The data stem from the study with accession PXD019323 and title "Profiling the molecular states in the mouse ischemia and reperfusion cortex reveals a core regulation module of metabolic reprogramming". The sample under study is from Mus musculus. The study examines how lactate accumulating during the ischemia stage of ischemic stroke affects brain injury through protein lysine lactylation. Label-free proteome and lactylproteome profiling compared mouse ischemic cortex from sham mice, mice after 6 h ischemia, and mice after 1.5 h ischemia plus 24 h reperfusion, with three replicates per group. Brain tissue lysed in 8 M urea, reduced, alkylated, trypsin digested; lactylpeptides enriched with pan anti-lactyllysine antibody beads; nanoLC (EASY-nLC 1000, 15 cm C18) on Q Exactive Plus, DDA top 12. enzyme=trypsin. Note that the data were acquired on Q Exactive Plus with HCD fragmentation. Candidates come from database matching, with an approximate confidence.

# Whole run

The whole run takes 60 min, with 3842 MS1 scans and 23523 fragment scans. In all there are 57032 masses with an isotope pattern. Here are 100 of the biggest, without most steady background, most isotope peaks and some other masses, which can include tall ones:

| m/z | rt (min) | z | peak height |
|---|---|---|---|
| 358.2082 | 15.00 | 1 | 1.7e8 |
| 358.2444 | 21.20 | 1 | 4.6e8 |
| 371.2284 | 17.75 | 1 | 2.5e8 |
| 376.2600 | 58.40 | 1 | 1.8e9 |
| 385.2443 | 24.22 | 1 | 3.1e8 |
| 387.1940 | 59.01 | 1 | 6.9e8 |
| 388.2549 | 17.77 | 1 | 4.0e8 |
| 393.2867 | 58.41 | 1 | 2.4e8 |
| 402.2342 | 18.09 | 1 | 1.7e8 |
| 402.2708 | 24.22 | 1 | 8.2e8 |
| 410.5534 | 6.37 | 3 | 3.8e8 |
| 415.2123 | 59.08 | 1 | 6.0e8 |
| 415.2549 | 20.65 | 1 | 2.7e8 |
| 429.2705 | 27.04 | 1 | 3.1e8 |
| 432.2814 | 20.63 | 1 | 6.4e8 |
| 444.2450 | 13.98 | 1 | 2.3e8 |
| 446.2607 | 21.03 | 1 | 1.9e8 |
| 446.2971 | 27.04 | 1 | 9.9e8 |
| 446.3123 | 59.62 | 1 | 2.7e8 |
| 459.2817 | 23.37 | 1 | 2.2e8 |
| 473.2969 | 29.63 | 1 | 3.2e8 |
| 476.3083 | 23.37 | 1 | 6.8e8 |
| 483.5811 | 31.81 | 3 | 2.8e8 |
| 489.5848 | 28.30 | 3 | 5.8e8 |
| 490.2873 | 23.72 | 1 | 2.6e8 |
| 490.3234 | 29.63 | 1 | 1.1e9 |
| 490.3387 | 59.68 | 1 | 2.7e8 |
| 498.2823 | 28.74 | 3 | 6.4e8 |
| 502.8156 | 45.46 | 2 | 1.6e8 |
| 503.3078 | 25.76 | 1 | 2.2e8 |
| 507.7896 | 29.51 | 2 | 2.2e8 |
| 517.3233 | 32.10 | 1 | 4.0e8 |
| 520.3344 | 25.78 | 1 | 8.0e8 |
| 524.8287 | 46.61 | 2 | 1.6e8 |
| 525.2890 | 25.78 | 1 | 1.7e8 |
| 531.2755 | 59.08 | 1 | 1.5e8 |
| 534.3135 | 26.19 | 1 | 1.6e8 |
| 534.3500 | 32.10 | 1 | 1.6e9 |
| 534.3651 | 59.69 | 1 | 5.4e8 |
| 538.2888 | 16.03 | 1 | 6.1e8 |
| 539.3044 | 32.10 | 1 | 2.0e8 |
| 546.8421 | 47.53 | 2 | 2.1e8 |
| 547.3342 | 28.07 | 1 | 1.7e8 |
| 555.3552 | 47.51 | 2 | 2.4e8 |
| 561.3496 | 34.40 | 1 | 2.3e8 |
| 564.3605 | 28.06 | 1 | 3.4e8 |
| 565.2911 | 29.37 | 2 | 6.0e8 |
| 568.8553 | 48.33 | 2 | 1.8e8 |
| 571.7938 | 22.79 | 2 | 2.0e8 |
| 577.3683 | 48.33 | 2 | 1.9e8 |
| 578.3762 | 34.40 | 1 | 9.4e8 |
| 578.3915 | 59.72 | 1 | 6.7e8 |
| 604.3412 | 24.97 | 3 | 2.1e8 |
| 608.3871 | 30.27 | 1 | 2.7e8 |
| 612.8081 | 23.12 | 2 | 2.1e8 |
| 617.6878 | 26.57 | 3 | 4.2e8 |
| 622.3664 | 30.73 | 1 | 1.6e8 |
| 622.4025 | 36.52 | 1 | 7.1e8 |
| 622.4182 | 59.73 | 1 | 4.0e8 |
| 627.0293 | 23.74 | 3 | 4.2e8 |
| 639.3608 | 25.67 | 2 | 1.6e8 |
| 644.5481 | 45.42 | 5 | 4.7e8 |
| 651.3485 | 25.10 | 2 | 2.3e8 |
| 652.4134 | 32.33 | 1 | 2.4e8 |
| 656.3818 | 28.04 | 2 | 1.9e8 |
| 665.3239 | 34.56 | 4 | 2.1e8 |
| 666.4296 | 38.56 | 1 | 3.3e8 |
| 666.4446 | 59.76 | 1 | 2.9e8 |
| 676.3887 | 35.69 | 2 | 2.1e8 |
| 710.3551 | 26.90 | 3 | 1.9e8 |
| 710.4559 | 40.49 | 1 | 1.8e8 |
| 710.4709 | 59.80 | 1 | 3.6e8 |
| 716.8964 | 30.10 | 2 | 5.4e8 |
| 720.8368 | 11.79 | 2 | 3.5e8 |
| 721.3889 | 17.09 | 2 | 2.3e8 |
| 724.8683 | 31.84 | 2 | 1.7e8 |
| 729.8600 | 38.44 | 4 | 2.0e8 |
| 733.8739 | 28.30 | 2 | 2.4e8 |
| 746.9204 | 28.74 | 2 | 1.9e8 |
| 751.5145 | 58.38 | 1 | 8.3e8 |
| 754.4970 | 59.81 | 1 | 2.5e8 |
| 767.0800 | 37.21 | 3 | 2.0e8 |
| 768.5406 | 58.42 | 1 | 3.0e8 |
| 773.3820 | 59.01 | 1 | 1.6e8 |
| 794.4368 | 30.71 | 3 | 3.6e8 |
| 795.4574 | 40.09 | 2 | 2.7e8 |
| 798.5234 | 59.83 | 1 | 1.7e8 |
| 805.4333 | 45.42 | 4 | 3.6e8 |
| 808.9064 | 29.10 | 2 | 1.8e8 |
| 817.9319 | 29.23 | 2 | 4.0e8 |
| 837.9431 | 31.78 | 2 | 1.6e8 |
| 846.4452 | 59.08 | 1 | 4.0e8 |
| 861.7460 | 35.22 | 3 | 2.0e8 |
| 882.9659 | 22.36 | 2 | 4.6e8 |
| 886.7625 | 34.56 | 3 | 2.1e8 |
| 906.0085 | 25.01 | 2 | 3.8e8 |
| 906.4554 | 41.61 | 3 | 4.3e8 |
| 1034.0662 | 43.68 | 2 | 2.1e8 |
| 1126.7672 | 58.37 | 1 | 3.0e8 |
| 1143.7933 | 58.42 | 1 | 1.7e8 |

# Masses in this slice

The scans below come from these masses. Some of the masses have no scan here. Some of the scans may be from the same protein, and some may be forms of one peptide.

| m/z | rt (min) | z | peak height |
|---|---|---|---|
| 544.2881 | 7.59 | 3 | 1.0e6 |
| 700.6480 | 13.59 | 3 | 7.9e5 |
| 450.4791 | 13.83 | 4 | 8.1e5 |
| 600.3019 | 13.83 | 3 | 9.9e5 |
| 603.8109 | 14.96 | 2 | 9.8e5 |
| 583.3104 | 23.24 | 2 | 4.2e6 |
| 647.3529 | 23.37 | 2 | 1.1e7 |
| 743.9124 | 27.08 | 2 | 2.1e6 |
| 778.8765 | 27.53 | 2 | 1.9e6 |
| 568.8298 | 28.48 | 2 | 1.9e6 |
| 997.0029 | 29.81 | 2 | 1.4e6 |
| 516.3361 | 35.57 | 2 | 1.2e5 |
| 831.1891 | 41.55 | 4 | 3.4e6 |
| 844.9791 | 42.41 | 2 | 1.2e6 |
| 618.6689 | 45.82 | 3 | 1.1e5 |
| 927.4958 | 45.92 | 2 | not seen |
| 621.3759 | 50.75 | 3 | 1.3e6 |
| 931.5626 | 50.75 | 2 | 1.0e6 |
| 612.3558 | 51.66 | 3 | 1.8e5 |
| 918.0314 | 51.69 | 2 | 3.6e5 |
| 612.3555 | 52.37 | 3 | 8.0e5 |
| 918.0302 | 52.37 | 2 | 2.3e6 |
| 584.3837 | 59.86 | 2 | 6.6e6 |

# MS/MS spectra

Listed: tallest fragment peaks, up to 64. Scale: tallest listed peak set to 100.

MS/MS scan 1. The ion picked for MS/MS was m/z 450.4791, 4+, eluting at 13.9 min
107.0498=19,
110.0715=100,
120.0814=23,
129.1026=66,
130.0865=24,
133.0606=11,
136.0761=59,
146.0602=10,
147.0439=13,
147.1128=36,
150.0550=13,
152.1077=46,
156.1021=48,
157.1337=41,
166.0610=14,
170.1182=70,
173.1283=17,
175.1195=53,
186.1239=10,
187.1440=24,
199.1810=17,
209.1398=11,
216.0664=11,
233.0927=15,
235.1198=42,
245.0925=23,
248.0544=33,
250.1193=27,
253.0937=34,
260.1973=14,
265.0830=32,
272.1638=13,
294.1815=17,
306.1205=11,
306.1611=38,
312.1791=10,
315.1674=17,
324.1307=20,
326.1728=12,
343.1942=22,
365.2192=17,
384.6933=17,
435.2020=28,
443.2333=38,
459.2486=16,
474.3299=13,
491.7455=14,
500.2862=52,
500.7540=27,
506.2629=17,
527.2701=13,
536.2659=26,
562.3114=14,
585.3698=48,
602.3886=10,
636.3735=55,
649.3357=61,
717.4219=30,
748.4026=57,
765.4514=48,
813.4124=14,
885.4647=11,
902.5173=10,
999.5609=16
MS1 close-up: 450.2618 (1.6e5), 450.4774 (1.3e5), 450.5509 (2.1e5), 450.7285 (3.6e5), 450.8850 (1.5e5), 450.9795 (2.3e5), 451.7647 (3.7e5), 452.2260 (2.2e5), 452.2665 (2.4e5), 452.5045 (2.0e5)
First choice: NTHC(cam)SSLPHYQK(hib)LK
Chance of being right: 0.90
What each peak is:
mz,ion
110.0715,imm. H
129.1026,y1-H2O
136.0761,imm. Y
500.2862,y7++
765.4514,y5
147.1128,y1
130.0865,y1-NH3
506.2629,internal YQK(hib)
999.5609,y7
260.1973,y2
474.3299,y3
602.3886,y4
902.5173,y6

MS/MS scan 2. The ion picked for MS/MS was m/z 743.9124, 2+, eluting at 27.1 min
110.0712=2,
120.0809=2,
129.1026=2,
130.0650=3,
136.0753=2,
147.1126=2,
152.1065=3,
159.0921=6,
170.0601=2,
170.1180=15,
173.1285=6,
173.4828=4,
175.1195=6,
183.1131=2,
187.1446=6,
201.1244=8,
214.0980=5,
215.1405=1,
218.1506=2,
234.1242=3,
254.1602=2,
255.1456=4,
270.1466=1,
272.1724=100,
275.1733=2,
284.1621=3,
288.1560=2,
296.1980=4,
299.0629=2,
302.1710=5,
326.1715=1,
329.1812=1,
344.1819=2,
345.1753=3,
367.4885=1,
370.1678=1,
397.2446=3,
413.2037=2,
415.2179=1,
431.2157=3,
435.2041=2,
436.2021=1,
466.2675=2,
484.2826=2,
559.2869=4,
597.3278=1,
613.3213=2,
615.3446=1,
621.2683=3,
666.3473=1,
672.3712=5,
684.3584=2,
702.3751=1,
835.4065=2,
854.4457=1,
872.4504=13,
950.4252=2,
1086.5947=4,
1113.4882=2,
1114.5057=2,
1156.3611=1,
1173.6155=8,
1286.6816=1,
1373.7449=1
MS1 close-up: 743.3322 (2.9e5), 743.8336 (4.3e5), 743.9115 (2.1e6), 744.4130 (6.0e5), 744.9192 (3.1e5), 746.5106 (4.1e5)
First choice: ISLSK(hib)EAITADPR
Chance of being right: 0.90
What each peak is:
mz,ion
272.1724,y2
872.4504,y8
1173.6155,y10
201.1244,b2
175.1195,y1
173.1285,a2
187.1446,internal IT-CO
302.1710,internal SK(hib)
672.3712,y6
1086.5947,y9
559.2869,y5
296.1980,b3-H2O
255.1456,y2-NH3
284.1621,internal SK(hib)-H2O
431.2157,internal SK(hib)E
183.1131,b2-H2O
344.1819,internal K(hib)E
254.1602,y2-H2O
413.2037,internal SK(hib)E-H2O
288.1560,internal SLS
1373.7449,y12
415.2179,internal K(hib)EA
270.1466,internal SLS-H2O
326.1715,internal K(hib)E-H2O
854.4457,y8-H2O
215.1405,internal IT

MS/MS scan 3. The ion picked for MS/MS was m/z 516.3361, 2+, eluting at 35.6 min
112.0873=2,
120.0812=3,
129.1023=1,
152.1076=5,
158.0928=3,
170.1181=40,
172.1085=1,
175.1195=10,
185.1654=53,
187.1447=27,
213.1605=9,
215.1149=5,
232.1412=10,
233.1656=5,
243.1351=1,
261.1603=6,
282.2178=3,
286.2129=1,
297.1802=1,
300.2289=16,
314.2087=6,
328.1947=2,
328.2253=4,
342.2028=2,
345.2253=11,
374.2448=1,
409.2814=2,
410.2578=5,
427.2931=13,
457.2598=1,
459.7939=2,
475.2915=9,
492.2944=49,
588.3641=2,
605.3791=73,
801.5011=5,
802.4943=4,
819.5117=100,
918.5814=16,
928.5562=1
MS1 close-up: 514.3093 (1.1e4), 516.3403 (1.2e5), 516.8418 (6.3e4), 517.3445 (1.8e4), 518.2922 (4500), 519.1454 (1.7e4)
First choice: LVK(hib)LFLGR
Chance of being right: 0.90
What each peak is:
mz,ion
819.5117,y6
605.3791,y5
185.1654,a2
492.2944,y4
300.2289,internal K(hib)L-CO
918.5814,y7
427.2931,b3
345.2253,y3
232.1412,y2
175.1195,y1
475.2915,internal K(hib)LF
213.1605,b2
314.2087,internal VK(hib)
261.1603,internal LF
410.2578,y6++
233.1656,internal LF-CO
215.1149,y2-NH3
328.2253,internal K(hib)L
158.0928,y1-NH3
120.0812,imm. F
459.7939,y7++
112.0873,imm. R-NH3
409.2814,b3-H2O
286.2129,internal VK(hib)-CO
374.2448,internal LFL

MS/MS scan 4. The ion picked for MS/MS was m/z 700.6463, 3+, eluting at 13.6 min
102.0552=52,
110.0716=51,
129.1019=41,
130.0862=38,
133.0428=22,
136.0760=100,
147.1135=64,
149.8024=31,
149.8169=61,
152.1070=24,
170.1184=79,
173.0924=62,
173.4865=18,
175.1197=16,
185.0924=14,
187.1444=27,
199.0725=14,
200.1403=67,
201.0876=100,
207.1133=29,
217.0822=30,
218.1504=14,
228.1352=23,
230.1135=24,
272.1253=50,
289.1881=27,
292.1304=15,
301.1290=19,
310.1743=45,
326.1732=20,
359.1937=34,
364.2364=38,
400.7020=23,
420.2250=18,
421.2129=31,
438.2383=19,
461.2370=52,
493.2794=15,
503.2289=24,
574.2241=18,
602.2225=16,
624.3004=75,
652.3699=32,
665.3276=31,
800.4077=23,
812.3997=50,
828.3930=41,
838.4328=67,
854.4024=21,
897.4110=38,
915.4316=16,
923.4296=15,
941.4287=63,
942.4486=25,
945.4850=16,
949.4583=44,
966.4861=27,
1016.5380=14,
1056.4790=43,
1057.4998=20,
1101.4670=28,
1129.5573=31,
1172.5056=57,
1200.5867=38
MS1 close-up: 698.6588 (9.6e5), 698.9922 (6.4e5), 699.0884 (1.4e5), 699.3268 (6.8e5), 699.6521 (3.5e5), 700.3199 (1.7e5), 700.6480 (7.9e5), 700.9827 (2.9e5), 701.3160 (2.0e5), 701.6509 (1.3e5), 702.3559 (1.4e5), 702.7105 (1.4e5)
First choice: IIHEDGYSEDEC(cam)K(hib)QYK
Chance of being right: 0.90
What each peak is:
mz,ion
136.0760,imm. Y
147.1135,y1
102.0552,imm. E
110.0716,imm. H
812.3997,y5
310.1743,y2
1056.4790,y7
828.3930,b7
129.1019,y1-H2O
130.0862,y1-NH3
897.4110,b8-H2O
364.2364,b3
652.3699,y4
665.3276,b6
421.2129,y3-NH3
503.2289,internal C(cam)K(hib)Q
133.0428,imm. C(cam)
438.2383,y3
420.2250,y3-H2O
915.4316,b8
923.4296,y6-H2O
493.2794,b4

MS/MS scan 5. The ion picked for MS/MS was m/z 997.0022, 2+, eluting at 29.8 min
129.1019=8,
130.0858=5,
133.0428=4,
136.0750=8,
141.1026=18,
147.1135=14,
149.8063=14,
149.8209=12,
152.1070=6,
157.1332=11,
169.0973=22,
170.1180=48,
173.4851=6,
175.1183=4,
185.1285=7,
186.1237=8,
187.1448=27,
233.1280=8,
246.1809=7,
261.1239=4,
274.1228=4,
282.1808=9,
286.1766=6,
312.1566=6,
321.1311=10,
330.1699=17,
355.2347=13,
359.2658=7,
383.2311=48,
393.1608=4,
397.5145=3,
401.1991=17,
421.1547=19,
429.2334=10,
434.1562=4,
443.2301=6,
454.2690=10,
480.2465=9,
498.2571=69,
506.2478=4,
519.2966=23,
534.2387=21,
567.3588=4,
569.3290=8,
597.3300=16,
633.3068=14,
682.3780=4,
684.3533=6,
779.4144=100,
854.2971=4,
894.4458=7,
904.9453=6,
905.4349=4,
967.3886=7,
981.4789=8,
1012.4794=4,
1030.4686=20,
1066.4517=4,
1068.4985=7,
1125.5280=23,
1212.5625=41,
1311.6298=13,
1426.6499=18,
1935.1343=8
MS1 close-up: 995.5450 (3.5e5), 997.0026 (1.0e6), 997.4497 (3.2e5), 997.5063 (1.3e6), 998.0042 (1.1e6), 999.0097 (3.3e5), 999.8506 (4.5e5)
First choice: ALPAK(hib)DVSGSSDPYC(cam)LVK
Chance of being right: 0.90
What each peak is:
mz,ion
779.4144,y6
498.2571,b10-NH3++
383.2311,internal PAK(hib)
1212.5625,y11
1125.5280,y10
519.2966,y4
169.0973,internal PA
534.2387,internal PYC(cam)L
421.1547,internal PYC(cam)
1426.6499,y13
141.1026,internal PA-CO
147.1135,y1
633.3068,internal PYC(cam)LV
1311.6298,b13
157.1332,a2
429.2334,internal K(hib)DV
282.1808,b3
981.4789,y8
129.1019,y1-H2O
233.1280,internal PY-CO
136.0750,imm. Y
359.2658,y3
185.1285,b2
894.4458,y7
246.1809,y2
1068.4985,y9
286.1766,internal AK(hib)
684.3533,internal PAK(hib)DVS
904.9453,y16++
130.0858,y1-NH3
274.1228,internal C(cam)L
133.0428,imm. C(cam)
261.1239,internal PY
567.3588,b5
682.3780,b6

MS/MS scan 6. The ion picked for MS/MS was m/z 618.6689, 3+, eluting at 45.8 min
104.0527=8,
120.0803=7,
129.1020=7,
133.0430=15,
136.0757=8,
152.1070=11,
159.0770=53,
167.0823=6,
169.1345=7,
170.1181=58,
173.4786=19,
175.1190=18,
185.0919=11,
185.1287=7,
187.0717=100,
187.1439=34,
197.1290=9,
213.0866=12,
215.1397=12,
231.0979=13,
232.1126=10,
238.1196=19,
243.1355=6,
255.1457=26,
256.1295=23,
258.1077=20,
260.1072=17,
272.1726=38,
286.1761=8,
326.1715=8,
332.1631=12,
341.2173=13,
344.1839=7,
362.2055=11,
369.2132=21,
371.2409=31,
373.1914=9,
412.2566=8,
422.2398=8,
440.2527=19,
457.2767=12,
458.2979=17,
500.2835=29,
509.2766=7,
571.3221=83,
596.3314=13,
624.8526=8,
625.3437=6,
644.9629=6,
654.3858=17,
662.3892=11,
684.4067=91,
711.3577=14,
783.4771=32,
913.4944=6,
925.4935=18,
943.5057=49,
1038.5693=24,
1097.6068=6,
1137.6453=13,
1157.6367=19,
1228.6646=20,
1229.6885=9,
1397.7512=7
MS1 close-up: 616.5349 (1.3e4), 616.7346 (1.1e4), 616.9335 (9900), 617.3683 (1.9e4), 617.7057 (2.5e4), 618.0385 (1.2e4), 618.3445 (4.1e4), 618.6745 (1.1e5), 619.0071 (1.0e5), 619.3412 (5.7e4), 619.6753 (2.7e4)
First choice: DAAPSALAK(hib)C(cam)VLAEVPR
Chance of being right: 0.90
What each peak is:
mz,ion
187.0717,b2
684.4067,y6
571.3221,y5
159.0770,a2
943.5057,y8
272.1726,y2
783.4771,y7
371.2409,y3
500.2835,y4
255.1457,y2-NH3
256.1295,internal APS
369.2132,internal PSAL
258.1077,b3
1228.6646,y10
1157.6367,y9
238.1196,internal APS-H2O
440.2527,internal PSALA
925.4935,y8-H2O
175.1190,y1
260.1072,internal C(cam)V
654.3858,internal PSALAK(hib)
133.0430,imm. C(cam)
185.0919,internal PS
232.1126,internal C(cam)V-CO
197.1290,internal VP
373.1914,internal C(cam)VL
286.1761,internal AK(hib)
326.1715,internal EVP
185.1287,internal AL
169.1345,internal VP-CO
167.0823,internal PS-H2O

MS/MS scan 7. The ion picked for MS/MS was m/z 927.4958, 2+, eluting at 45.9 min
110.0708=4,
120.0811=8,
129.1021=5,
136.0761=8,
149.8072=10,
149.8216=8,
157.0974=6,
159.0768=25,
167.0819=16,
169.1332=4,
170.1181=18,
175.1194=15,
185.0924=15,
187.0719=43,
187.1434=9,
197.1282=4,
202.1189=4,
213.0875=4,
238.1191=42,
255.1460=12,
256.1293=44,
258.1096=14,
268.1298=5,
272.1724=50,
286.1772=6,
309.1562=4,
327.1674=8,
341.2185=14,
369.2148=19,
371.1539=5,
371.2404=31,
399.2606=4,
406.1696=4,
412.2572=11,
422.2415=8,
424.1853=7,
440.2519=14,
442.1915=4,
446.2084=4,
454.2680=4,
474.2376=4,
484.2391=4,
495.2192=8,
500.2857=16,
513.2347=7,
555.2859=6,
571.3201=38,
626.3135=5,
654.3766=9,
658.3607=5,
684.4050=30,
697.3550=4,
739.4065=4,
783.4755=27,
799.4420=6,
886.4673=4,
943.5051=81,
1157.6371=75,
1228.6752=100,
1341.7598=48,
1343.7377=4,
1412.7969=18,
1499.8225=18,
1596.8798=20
Same neutral mass as scan 6, at another charge and at about the same time. Recurring here: scan 6's y3, y4, y5, y6, y7, y8, y9 and y10.
First choice: DAAPSALAK(hib)C(cam)VLAEVPR
Chance of being right: 0.90
What each peak is:
mz,ion
1228.6752,y10
943.5051,y8
1157.6371,y9
272.1724,y2
1341.7598,y11
256.1293,internal APS
187.0719,b2
238.1191,internal APS-H2O
571.3201,y5
371.2404,y3
684.4050,y6
783.4755,y7
159.0768,a2
1596.8798,y14
369.2148,internal PSAL
1499.8225,y13
1412.7969,y12
500.2857,y4
167.0819,internal PS-H2O
185.0924,internal PS
175.1194,y1
440.2519,internal PSALA
258.1096,b3
255.1460,y2-NH3
327.1674,internal AAPS
495.2192,b6-H2O
424.1853,b5-H2O
513.2347,b6
157.0974,internal PS-CO
286.1772,internal AK(hib)
626.3135,b7
399.2606,internal LAK(hib)
446.2084,internal AK(hib)C(cam)
169.1332,internal VP-CO
197.1282,internal VP
474.2376,internal K(hib)C(cam)V
442.1915,b5
697.3550,b8

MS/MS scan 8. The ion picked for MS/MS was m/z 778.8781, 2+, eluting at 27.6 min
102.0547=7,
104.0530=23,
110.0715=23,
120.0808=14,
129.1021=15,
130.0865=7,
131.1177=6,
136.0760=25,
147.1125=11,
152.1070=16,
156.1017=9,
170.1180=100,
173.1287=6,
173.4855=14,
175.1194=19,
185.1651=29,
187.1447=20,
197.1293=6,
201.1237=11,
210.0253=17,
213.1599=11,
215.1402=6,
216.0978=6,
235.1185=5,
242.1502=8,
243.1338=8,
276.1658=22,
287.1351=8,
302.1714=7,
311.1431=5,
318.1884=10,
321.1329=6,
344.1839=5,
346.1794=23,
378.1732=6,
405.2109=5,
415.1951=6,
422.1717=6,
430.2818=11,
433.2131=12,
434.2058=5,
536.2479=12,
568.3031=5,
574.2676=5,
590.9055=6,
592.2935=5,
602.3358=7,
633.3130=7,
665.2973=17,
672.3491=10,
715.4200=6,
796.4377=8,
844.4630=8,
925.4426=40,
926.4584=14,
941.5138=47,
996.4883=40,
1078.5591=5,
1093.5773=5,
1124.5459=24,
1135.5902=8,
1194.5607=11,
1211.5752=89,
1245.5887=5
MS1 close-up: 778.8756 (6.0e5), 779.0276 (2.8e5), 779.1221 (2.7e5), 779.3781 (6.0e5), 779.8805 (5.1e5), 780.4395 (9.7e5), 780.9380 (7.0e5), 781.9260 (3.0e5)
First choice: MK(hib)SQAFIEMETR
Chance of being right: 0.90
What each peak is:
mz,ion
1211.5752,y10
925.4426,y7
996.4883,y8
1124.5459,y9
346.1794,b2
104.0530,imm. M
276.1658,y2
175.1194,y1
665.2973,y5
120.0808,imm. F
536.2479,y4
433.2131,b3
1194.5607,y10-NH3
318.1884,a2
287.1351,internal SQA
102.0547,imm. E
415.1951,b3-H2O
405.2109,y3
434.2058,internal SQAF

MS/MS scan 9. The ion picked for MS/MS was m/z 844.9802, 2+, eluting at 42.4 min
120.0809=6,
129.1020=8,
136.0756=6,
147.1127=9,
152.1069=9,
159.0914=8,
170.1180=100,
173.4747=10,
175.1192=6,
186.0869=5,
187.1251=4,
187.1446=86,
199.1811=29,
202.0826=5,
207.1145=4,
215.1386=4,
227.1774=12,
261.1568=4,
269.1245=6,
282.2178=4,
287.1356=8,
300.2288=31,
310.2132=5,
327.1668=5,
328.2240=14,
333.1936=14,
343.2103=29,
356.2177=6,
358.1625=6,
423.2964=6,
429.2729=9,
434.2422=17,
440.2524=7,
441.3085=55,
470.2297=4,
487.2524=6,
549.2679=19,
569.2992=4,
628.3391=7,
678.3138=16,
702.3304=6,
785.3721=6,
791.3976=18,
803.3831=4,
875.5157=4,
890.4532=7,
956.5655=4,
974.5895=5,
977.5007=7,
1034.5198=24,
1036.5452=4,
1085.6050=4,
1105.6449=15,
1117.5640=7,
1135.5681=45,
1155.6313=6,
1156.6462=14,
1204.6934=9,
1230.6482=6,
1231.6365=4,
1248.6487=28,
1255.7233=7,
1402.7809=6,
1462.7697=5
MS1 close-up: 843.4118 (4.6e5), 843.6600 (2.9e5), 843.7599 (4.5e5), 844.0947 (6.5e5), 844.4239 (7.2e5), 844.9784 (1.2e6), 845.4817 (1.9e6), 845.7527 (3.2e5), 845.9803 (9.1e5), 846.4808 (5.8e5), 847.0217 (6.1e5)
First choice: LLK(hib)LTGSVLEDTWK
Chance of being right: 0.90
What each peak is:
mz,ion
187.1446,internal LT-CO
441.3085,b3
1135.5681,y10
300.2288,internal LK(hib)-CO
199.1811,a2
1248.6487,y11
1034.5198,y9
549.2679,y4
791.3976,y6
434.2422,y3
678.3138,y5
328.2240,internal LK(hib)
333.1936,y2
227.1774,b2
147.1127,y1
429.2729,internal K(hib)LT
129.1020,y1-H2O
159.0914,imm. W
1117.5640,y10-H2O
890.4532,y7
1255.7233,b11
977.5007,y8
423.2964,b3-H2O
358.1625,internal LED
1230.6482,y11-H2O
1462.7697,y12
215.1386,internal LT
1231.6365,y11-NH3

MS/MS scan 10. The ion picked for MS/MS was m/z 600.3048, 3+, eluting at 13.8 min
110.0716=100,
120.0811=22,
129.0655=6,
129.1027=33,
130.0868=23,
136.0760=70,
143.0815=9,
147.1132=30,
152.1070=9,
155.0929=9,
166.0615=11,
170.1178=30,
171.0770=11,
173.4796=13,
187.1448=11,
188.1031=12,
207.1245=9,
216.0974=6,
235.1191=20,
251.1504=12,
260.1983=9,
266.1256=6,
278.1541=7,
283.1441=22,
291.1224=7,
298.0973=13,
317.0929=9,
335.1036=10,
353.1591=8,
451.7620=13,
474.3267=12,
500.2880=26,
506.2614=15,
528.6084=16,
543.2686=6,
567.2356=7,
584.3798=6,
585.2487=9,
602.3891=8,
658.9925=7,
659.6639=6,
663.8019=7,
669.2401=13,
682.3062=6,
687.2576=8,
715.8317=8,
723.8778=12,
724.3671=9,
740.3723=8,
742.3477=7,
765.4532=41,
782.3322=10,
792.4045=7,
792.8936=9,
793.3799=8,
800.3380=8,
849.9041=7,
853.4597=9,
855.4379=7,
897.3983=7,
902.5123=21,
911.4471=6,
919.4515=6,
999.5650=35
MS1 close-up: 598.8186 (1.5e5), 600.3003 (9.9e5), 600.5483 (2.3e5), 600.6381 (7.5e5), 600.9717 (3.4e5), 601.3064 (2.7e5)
Same neutral mass as scan 1, in a different charge state and at about the same time. The peaks in common include scan 1's y1, y2, y3, y4, y5, y6, y7 and y7++.
First choice: NTHC(cam)SSLPHYQK(hib)LK
Chance of being right: 0.90
What each peak is:
mz,ion
110.0716,imm. H
136.0760,imm. Y
765.4532,y5
999.5650,y7
129.1027,y1-H2O
147.1132,y1
500.2880,y7++
130.0868,y1-NH3
902.5123,y6
235.1191,internal PH
528.6084,y12+++
506.2614,internal YQK(hib)
451.7620,y6++
298.0973,internal HC(cam)
669.2401,b6-H2O
188.1031,a2
723.8778,y11++
474.3267,y3
782.3322,b7-H2O
335.1036,internal C(cam)SS
207.1245,internal PH-CO
260.1983,y2
853.4597,internal PHYQK(hib)L
317.0929,internal C(cam)SS-H2O
602.3891,y4
800.3380,b7
353.1591,b3
687.2576,b6
740.3723,internal PHYQK(hib)
897.3983,b8
792.4045,y12++
584.3798,y4-H2O
216.0974,b2

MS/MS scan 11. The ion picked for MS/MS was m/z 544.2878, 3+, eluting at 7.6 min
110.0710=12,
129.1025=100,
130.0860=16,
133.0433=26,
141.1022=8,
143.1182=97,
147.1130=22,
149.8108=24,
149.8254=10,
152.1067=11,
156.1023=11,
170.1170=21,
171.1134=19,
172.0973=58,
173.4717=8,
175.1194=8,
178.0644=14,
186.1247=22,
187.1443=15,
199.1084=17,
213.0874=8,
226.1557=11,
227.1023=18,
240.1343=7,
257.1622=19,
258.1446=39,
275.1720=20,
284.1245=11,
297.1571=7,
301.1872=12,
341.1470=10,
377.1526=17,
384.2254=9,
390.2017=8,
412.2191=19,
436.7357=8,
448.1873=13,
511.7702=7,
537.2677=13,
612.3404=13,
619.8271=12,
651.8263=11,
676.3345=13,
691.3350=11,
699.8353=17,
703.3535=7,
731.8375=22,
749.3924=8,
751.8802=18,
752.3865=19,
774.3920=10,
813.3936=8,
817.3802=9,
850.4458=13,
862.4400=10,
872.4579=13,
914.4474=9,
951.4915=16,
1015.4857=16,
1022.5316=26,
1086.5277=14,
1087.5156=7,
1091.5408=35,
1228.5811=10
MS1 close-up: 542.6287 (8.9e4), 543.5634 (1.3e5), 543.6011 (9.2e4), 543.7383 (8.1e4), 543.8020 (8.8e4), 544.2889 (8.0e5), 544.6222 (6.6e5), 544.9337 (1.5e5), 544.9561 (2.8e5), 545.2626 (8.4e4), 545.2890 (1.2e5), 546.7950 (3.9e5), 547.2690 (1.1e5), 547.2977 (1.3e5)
First choice: KPEGKPDQK(hib)FDQK
Chance of being right: 0.85
What each peak is:
mz,ion
129.1025,y1-H2O
258.1446,y2-NH3
1091.5408,y8
147.1130,y1
275.1720,y2
412.2191,b4
257.1622,y2-H2O
752.3865,y12++ iso1
751.8802,y12++
130.0860,y1-NH3
537.2677,y4
284.1245,internal PEG
226.1557,b2
341.1470,internal PDQ
862.4400,b8-H2O
817.3802,internal PDQK(hib)FD
384.2254,a4
390.2017,y3
703.3535,y11++

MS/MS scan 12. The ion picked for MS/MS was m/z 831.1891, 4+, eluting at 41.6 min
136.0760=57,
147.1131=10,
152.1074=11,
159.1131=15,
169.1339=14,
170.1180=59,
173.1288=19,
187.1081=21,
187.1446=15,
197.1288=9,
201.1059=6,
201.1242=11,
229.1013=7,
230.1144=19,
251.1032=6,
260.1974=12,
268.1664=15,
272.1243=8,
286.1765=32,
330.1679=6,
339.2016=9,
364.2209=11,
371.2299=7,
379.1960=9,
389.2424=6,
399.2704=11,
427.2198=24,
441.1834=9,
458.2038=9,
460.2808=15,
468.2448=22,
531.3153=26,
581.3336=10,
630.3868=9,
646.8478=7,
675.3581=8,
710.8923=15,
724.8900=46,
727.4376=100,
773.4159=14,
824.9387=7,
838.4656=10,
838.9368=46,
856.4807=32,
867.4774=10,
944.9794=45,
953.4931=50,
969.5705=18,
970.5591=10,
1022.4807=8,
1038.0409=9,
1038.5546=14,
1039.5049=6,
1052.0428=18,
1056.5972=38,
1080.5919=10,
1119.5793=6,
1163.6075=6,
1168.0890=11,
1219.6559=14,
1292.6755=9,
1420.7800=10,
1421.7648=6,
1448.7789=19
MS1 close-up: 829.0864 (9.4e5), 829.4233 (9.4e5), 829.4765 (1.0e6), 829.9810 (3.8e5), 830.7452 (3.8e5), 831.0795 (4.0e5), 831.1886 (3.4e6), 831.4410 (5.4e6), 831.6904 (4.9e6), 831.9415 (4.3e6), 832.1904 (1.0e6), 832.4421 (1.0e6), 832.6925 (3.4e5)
First choice: no reliable match

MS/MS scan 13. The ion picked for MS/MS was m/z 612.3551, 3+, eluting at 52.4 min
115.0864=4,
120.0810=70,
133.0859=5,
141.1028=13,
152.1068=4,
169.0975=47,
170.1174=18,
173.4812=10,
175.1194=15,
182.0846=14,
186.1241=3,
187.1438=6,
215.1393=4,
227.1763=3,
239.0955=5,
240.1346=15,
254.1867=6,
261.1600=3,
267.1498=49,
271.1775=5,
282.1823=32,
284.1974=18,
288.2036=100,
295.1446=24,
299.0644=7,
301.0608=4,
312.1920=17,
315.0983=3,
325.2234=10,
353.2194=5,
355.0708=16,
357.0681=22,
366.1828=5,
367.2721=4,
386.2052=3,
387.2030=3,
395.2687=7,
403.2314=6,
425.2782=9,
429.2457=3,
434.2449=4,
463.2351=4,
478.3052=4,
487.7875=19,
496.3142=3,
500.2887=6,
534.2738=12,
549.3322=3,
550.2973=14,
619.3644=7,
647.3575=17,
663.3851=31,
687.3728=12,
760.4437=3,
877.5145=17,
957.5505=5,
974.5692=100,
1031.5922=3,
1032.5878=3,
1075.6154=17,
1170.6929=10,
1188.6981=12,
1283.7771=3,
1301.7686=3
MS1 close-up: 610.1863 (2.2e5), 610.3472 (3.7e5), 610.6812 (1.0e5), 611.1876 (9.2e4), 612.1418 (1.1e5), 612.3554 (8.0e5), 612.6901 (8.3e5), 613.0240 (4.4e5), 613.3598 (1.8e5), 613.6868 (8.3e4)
First choice: FFAPAILTPK(hib)LFDLR
Chance of being right: 0.90
What each peak is:
mz,ion
288.2036,y2
974.5692,y7
120.0810,imm. F
267.1498,a2
169.0975,internal AP
282.1823,internal PAI
663.3851,y5
295.1446,b2
487.7875,y7++
284.1974,internal PK(hib)-CO
312.1920,internal PK(hib)
647.3575,b6
877.5145,y6
1075.6154,y8
240.1346,internal APA
175.1194,y1
550.2973,y4
141.1028,internal AP-CO
534.2738,b5
1188.6981,y9
687.3728,internal PK(hib)LFD
1170.6929,y9-H2O
425.2782,internal PK(hib)L
619.3644,a6
395.2687,internal PAIL
403.2314,y3
187.1438,internal LT-CO
353.2194,internal APAI
271.1775,y2-NH3
366.1828,b3
957.5505,y7-NH3
463.2351,b4
215.1393,internal LT
387.2030,internal FAPA
760.4437,b7
1283.7771,y10-H2O
496.3142,internal PAILT
227.1763,internal IL
261.1600,internal LF
386.2052,y3-NH3

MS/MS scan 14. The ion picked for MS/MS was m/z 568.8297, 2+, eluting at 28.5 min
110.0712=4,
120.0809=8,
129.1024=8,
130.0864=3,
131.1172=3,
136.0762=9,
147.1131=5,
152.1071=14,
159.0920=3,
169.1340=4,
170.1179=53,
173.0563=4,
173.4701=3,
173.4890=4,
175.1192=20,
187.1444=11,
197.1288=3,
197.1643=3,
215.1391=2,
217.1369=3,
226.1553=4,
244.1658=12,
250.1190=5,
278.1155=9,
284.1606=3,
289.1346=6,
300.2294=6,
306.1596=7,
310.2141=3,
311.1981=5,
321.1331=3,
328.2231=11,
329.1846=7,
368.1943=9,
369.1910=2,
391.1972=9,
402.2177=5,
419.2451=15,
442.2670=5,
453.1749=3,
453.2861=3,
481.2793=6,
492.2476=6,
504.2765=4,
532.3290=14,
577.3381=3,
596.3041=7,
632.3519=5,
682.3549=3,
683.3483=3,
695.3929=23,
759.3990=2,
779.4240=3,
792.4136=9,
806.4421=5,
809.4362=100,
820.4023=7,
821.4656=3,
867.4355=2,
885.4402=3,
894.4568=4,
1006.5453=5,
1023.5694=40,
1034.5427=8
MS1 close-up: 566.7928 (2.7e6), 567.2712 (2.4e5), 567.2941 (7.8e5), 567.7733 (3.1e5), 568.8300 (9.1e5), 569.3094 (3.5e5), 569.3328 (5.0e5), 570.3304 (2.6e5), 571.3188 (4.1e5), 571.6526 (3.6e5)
First choice: IK(hib)NYILMR
Chance of being right: 0.90
What each peak is:
mz,ion
809.4362,y6
1023.5694,y7
695.3929,y5
175.1192,y1
419.2451,y3
532.3290,y4
328.2231,b2
391.1972,internal NYI
136.0762,imm. Y
792.4136,y6-NH3
278.1155,internal NY
329.1846,internal K(hib)N
306.1596,y2
300.2294,a2
492.2476,internal K(hib)NY
289.1346,y2-NH3
1006.5453,y7-NH3
402.2177,y3-NH3
250.1190,internal NY-CO
442.2670,b3
311.1981,b2-NH3
310.2141,b2-H2O

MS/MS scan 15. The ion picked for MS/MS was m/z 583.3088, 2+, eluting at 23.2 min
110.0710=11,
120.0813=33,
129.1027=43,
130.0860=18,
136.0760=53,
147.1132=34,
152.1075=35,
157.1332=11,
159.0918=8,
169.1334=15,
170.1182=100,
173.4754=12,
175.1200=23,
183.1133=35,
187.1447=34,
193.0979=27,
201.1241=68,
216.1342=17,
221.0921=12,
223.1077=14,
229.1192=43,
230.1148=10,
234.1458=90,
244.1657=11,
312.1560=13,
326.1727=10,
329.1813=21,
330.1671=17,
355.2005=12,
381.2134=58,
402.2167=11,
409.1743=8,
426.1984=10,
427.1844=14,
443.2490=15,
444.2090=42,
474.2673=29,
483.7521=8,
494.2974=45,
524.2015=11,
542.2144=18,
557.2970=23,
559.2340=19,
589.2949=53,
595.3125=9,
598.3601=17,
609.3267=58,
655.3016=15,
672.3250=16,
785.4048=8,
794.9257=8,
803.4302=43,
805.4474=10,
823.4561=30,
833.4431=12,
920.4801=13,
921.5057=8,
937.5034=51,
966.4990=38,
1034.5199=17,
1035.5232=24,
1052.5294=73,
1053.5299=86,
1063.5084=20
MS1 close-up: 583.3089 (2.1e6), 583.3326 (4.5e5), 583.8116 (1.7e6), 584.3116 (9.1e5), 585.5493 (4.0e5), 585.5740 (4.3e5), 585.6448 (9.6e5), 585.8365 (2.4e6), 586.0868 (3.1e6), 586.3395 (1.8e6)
First choice: LDNK(hib)DLFSK
Chance of being right: 0.90
What each peak is:
mz,ion
234.1458,y2
1053.5299,y8 iso1
1052.5294,y8
201.1241,a2
381.2134,y3
609.3267,y5
937.5034,y7
494.2974,y4
129.1027,y1-H2O
229.1192,b2
444.2090,internal DNK(hib)
147.1132,y1
120.0813,imm. F
823.4561,y6
557.2970,b4
329.1813,internal NK(hib)
559.2340,internal DNK(hib)D
130.0860,y1-NH3
330.1671,internal K(hib)D
1034.5199,y8-H2O
216.1342,y2-H2O
672.3250,b5
443.2490,internal K(hib)DL
655.3016,b5-NH3
920.4801,y7-NH3
805.4474,y6-H2O
785.4048,b6

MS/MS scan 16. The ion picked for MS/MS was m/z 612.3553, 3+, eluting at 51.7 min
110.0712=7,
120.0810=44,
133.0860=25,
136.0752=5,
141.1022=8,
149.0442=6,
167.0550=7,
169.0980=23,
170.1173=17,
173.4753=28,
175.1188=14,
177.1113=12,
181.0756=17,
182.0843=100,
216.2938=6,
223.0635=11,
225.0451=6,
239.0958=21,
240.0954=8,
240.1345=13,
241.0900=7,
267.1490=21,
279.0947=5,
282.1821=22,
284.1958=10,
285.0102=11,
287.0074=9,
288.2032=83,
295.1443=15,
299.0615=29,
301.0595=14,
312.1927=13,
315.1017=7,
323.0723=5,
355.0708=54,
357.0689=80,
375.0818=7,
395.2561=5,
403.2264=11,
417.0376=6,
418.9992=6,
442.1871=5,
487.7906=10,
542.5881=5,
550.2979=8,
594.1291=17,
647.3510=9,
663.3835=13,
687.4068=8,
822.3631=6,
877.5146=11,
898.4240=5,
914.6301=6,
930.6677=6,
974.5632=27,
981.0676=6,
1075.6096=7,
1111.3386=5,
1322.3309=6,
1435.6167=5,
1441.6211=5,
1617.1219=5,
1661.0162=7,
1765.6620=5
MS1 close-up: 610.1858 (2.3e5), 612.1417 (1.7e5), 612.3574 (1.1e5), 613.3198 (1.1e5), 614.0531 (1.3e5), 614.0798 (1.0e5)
The same precursor as scan 13. Shared peaks include scan 13's y2, y3, y4, y5, y6, y7, y7++ and y8.
First choice: FFAPAILTPK(hib)LFDLR
Chance of being right: 0.90
What each peak is:
mz,ion
288.2032,y2
120.0810,imm. F
974.5632,y7
282.1821,internal PAI
267.1490,a2
295.1443,b2
175.1188,y1
240.1345,internal APA
663.3835,y5
312.1927,internal LTP
877.5146,y6
403.2264,y3
487.7906,y7++
647.3510,b6
550.2979,y4
1075.6096,y8

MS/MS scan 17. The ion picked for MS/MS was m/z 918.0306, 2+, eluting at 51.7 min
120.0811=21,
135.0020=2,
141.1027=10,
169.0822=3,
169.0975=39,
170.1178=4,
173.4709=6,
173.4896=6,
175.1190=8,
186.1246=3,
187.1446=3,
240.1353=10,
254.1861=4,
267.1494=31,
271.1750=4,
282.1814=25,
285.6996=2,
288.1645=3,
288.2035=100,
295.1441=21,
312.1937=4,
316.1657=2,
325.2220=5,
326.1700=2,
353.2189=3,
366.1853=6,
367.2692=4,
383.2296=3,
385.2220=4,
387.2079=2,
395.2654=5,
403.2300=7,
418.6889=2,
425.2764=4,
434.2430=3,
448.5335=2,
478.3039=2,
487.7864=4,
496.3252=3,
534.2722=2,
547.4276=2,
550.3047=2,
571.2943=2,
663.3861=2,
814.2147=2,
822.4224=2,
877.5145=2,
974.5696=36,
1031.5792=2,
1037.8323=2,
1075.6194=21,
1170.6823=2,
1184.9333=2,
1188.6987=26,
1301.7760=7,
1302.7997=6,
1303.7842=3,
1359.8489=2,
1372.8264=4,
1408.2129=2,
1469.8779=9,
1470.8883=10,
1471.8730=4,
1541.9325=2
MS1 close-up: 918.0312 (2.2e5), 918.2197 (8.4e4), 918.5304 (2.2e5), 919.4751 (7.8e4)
The same neutral mass as scan 16, in a different charge state and at about the same time. The peaks in common include that scan's y2, y3, y4, y5, y6, y7, y7++ and y8.
First choice: FFAPAILTPK(hib)LFDLR
Chance of being right: 0.90
What each peak is:
mz,ion
288.2035,y2
169.0975,internal AP
974.5696,y7
267.1494,a2
1188.6987,y9
282.1814,internal PAI
1075.6194,y8
120.0811,imm. F
295.1441,b2
141.1027,internal AP-CO
240.1353,internal APA
1470.8883,y12 iso1
1469.8779,y12
175.1190,y1
1301.7760,y10
403.2300,y3
366.1853,b3
395.2654,internal PAIL
312.1937,internal PK(hib)
425.2764,internal PK(hib)L
385.2220,y3-H2O
1372.8264,y11
487.7864,y7++
271.1750,y2-NH3
353.2189,internal APAI
663.3861,y5
550.3047,y4
316.1657,internal FAP
877.5145,y6
534.2722,b5
1170.6823,y9-H2O

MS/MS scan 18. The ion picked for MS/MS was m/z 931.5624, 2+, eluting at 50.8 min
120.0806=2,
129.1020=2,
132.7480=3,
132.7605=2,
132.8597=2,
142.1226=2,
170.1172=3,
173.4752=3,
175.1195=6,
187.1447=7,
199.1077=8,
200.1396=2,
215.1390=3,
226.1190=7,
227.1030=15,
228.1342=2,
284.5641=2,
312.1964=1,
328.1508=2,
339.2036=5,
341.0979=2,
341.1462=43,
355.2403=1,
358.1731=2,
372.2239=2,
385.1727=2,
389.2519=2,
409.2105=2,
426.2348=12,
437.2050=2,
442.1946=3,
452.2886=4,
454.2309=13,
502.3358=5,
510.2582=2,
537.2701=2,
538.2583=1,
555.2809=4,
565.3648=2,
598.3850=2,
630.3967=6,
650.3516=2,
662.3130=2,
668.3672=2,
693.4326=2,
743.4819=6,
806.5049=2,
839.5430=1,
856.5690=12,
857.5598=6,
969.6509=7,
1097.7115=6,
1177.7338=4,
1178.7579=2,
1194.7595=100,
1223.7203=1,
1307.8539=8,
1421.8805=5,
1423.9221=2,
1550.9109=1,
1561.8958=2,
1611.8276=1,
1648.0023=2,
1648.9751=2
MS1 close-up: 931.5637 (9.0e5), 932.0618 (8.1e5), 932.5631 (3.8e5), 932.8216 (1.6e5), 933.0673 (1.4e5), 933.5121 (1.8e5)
First choice: ITPENLPQILLQLK(hib)R
Chance of being right: 0.90
What each peak is:
mz,ion
1194.7595,y9
341.1462,internal PEN
227.1030,internal PE
454.2309,internal PENL
856.5690,y6
199.1077,internal TP
1307.8539,y10
187.1447,a2
969.6509,y7
226.1190,internal PQ
175.1195,y1
630.3967,y4
1097.7115,y8
743.4819,y5
1421.8805,y11
502.3358,y3
339.2036,internal LPQ
555.2809,b5
1177.7338,y9-NH3
452.2886,internal LPQI
442.1946,internal TPEN
215.1390,b2
389.2519,y2
1648.0023,y13
650.3516,b6-H2O
328.1508,internal TPE
537.2701,b5-H2O
372.2239,y2-NH3
693.4326,internal PQILLQ
200.1396,internal NL-CO
228.1342,internal NL
668.3672,b6
839.5430,y6-NH3
1550.9109,y12
312.1964,b3
538.2583,b5-NH3

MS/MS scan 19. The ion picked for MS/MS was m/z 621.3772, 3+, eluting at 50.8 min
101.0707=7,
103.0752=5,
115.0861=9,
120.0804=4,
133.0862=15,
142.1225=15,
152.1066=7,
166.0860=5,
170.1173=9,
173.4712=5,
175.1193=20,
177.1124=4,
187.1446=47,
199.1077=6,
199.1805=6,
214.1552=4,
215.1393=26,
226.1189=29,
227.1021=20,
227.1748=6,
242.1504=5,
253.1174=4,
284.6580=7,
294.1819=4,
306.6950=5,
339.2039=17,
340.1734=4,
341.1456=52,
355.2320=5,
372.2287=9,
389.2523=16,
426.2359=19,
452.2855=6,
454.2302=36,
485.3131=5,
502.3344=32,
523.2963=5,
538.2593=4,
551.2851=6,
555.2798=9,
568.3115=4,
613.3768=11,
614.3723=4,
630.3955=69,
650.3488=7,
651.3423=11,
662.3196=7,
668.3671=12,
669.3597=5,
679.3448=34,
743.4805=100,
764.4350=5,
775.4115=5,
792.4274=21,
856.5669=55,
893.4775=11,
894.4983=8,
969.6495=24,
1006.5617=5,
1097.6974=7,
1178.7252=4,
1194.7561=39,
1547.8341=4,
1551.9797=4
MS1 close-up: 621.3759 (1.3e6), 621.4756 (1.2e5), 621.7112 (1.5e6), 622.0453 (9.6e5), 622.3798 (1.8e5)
The same neutral mass as scan 18, at another charge and at about the same time. Shared peaks include that scan's y2, y3, y4, y5, y6, y7, y8 and y9.
First choice: ITPENLPQILLQLK(hib)R
Chance of being right: 0.90
What each peak is:
mz,ion
743.4805,y5
630.3955,y4
856.5669,y6
341.1456,internal PEN
187.1446,a2
1194.7561,y9
454.2302,internal PENL
679.3448,internal PENLPQ
502.3344,y3
226.1189,internal PQ
215.1393,b2
969.6495,y7
175.1193,y1
227.1021,internal PE
339.2039,internal LPQ
389.2523,y2
668.3671,b6
651.3423,b6-NH3
613.3768,y4-NH3
893.4775,b8
555.2798,b5
372.2287,y2-NH3
1097.6974,y8
650.3488,b6-H2O
101.0707,imm. Q
227.1748,internal IL
199.1805,internal IL-CO
452.2855,internal LPQI
199.1077,internal TP
551.2851,internal PENLP
242.1504,internal QI
485.3131,y3-NH3
1006.5617,b9
294.1819,b3-H2O
214.1552,internal QI-CO
538.2593,b5-NH3

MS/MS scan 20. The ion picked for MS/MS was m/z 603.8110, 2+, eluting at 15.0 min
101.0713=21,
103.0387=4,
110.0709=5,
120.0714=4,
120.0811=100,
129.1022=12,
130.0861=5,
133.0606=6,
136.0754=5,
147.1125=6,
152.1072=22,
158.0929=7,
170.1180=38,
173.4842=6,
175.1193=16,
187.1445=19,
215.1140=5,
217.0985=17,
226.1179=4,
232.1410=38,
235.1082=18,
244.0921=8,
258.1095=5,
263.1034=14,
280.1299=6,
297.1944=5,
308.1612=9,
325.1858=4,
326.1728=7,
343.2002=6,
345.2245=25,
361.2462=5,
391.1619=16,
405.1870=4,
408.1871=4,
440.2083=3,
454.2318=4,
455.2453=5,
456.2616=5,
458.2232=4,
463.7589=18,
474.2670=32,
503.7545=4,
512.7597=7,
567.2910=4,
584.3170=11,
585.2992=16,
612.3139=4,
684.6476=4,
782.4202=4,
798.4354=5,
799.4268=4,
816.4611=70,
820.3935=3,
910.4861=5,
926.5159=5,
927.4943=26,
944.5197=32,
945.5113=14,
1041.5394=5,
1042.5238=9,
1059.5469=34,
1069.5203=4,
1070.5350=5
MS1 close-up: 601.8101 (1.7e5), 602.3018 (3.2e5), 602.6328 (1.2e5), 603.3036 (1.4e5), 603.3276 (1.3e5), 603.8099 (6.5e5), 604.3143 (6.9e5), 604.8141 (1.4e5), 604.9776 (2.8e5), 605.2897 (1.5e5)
First choice: FDQK(hib)QELGR
Chance of being right: 0.90
What each peak is:
mz,ion
120.0811,imm. F
816.4611,y6
232.1410,y2
1059.5469,y8
474.2670,y4
944.5197,y7
927.4943,y7-NH3
345.2245,y3
101.0713,imm. Q
463.7589,y7-H2O++
235.1082,a2
175.1193,y1
585.2992,y5-NH3
391.1619,b3
263.1034,b2
584.3170,y5-H2O
1042.5238,y8-NH3
244.0921,internal DQ
158.0929,y1-NH3
343.2002,internal QK(hib)
1041.5394,y8-H2O
215.1140,y2-NH3
456.2616,y4-H2O
258.1095,internal QE
926.5159,y7-H2O
799.4268,y6-NH3
458.2232,internal DQK(hib)

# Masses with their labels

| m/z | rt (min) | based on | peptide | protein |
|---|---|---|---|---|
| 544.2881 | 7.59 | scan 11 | KPEGKPDQK(hib)FDQK | Matr3 |
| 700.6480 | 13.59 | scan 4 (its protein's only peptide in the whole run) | IIHEDGYSEDEC(cam)K(hib)QYK | Gnai3 (rests on one peptide) |
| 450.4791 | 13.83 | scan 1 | NTHC(cam)SSLPHYQK(hib)LK | Matr3 |
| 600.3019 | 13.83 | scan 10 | NTHC(cam)SSLPHYQK(hib)LK | Matr3 |
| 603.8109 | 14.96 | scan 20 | FDQK(hib)QELGR | Matr3 |
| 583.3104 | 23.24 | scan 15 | LDNK(hib)DLFSK | Cpne6 |
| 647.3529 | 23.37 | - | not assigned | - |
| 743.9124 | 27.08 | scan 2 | ISLSK(hib)EAITADPR | Rasal1 |
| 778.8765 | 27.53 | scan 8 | MK(hib)SQAFIEMETR | Matr3 |
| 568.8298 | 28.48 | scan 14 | IK(hib)NYILMR | Matr3 |
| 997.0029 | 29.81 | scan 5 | ALPAK(hib)DVSGSSDPYC(cam)LVK | Rasal1 |
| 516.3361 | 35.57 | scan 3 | LVK(hib)LFLGR | Rasal1 |
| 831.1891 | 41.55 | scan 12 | not assigned | - |
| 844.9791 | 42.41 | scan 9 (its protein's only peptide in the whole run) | LLK(hib)LTGSVLEDTWK | Paip1 (rests on one peptide) |
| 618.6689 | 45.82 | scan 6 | DAAPSALAK(hib)C(cam)VLAEVPR | Cpne6 |
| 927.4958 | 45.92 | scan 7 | DAAPSALAK(hib)C(cam)VLAEVPR | Cpne6 |
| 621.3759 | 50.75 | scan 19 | ITPENLPQILLQLK(hib)R | Matr3 |
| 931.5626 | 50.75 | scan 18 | ITPENLPQILLQLK(hib)R | Matr3 |
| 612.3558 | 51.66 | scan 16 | FFAPAILTPK(hib)LFDLR | Rasal1 |
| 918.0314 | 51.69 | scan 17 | FFAPAILTPK(hib)LFDLR | Rasal1 |
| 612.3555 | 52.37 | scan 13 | FFAPAILTPK(hib)LFDLR | Rasal1 |
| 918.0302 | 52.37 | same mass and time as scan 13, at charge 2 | FFAPAILTPK(hib)LFDLR | Rasal1 |
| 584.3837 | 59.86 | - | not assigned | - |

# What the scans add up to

- Scans 1, 8, 10, 11, 14, 18, 19 and 20: 6 peptides of Matrin-3 (Matr3, Q8K310). These scans cover residues 133-147, 479-496, 523-542 and 817-830 of its 846 residues.
- Scans 2, 3, 5, 13, 16 and 17: 4 peptides of RasGAP-activating-like protein 1 (Rasal1, Q9Z268). These scans cover residues 16-33, 87-99, 308-315 and 472-486 of its 799 residues.
- Scans 6, 7 and 15: 2 peptides of Copine-6 (Cpne6, Q9Z140). These scans cover residues 163-171 and 512-528 of its 557 residues.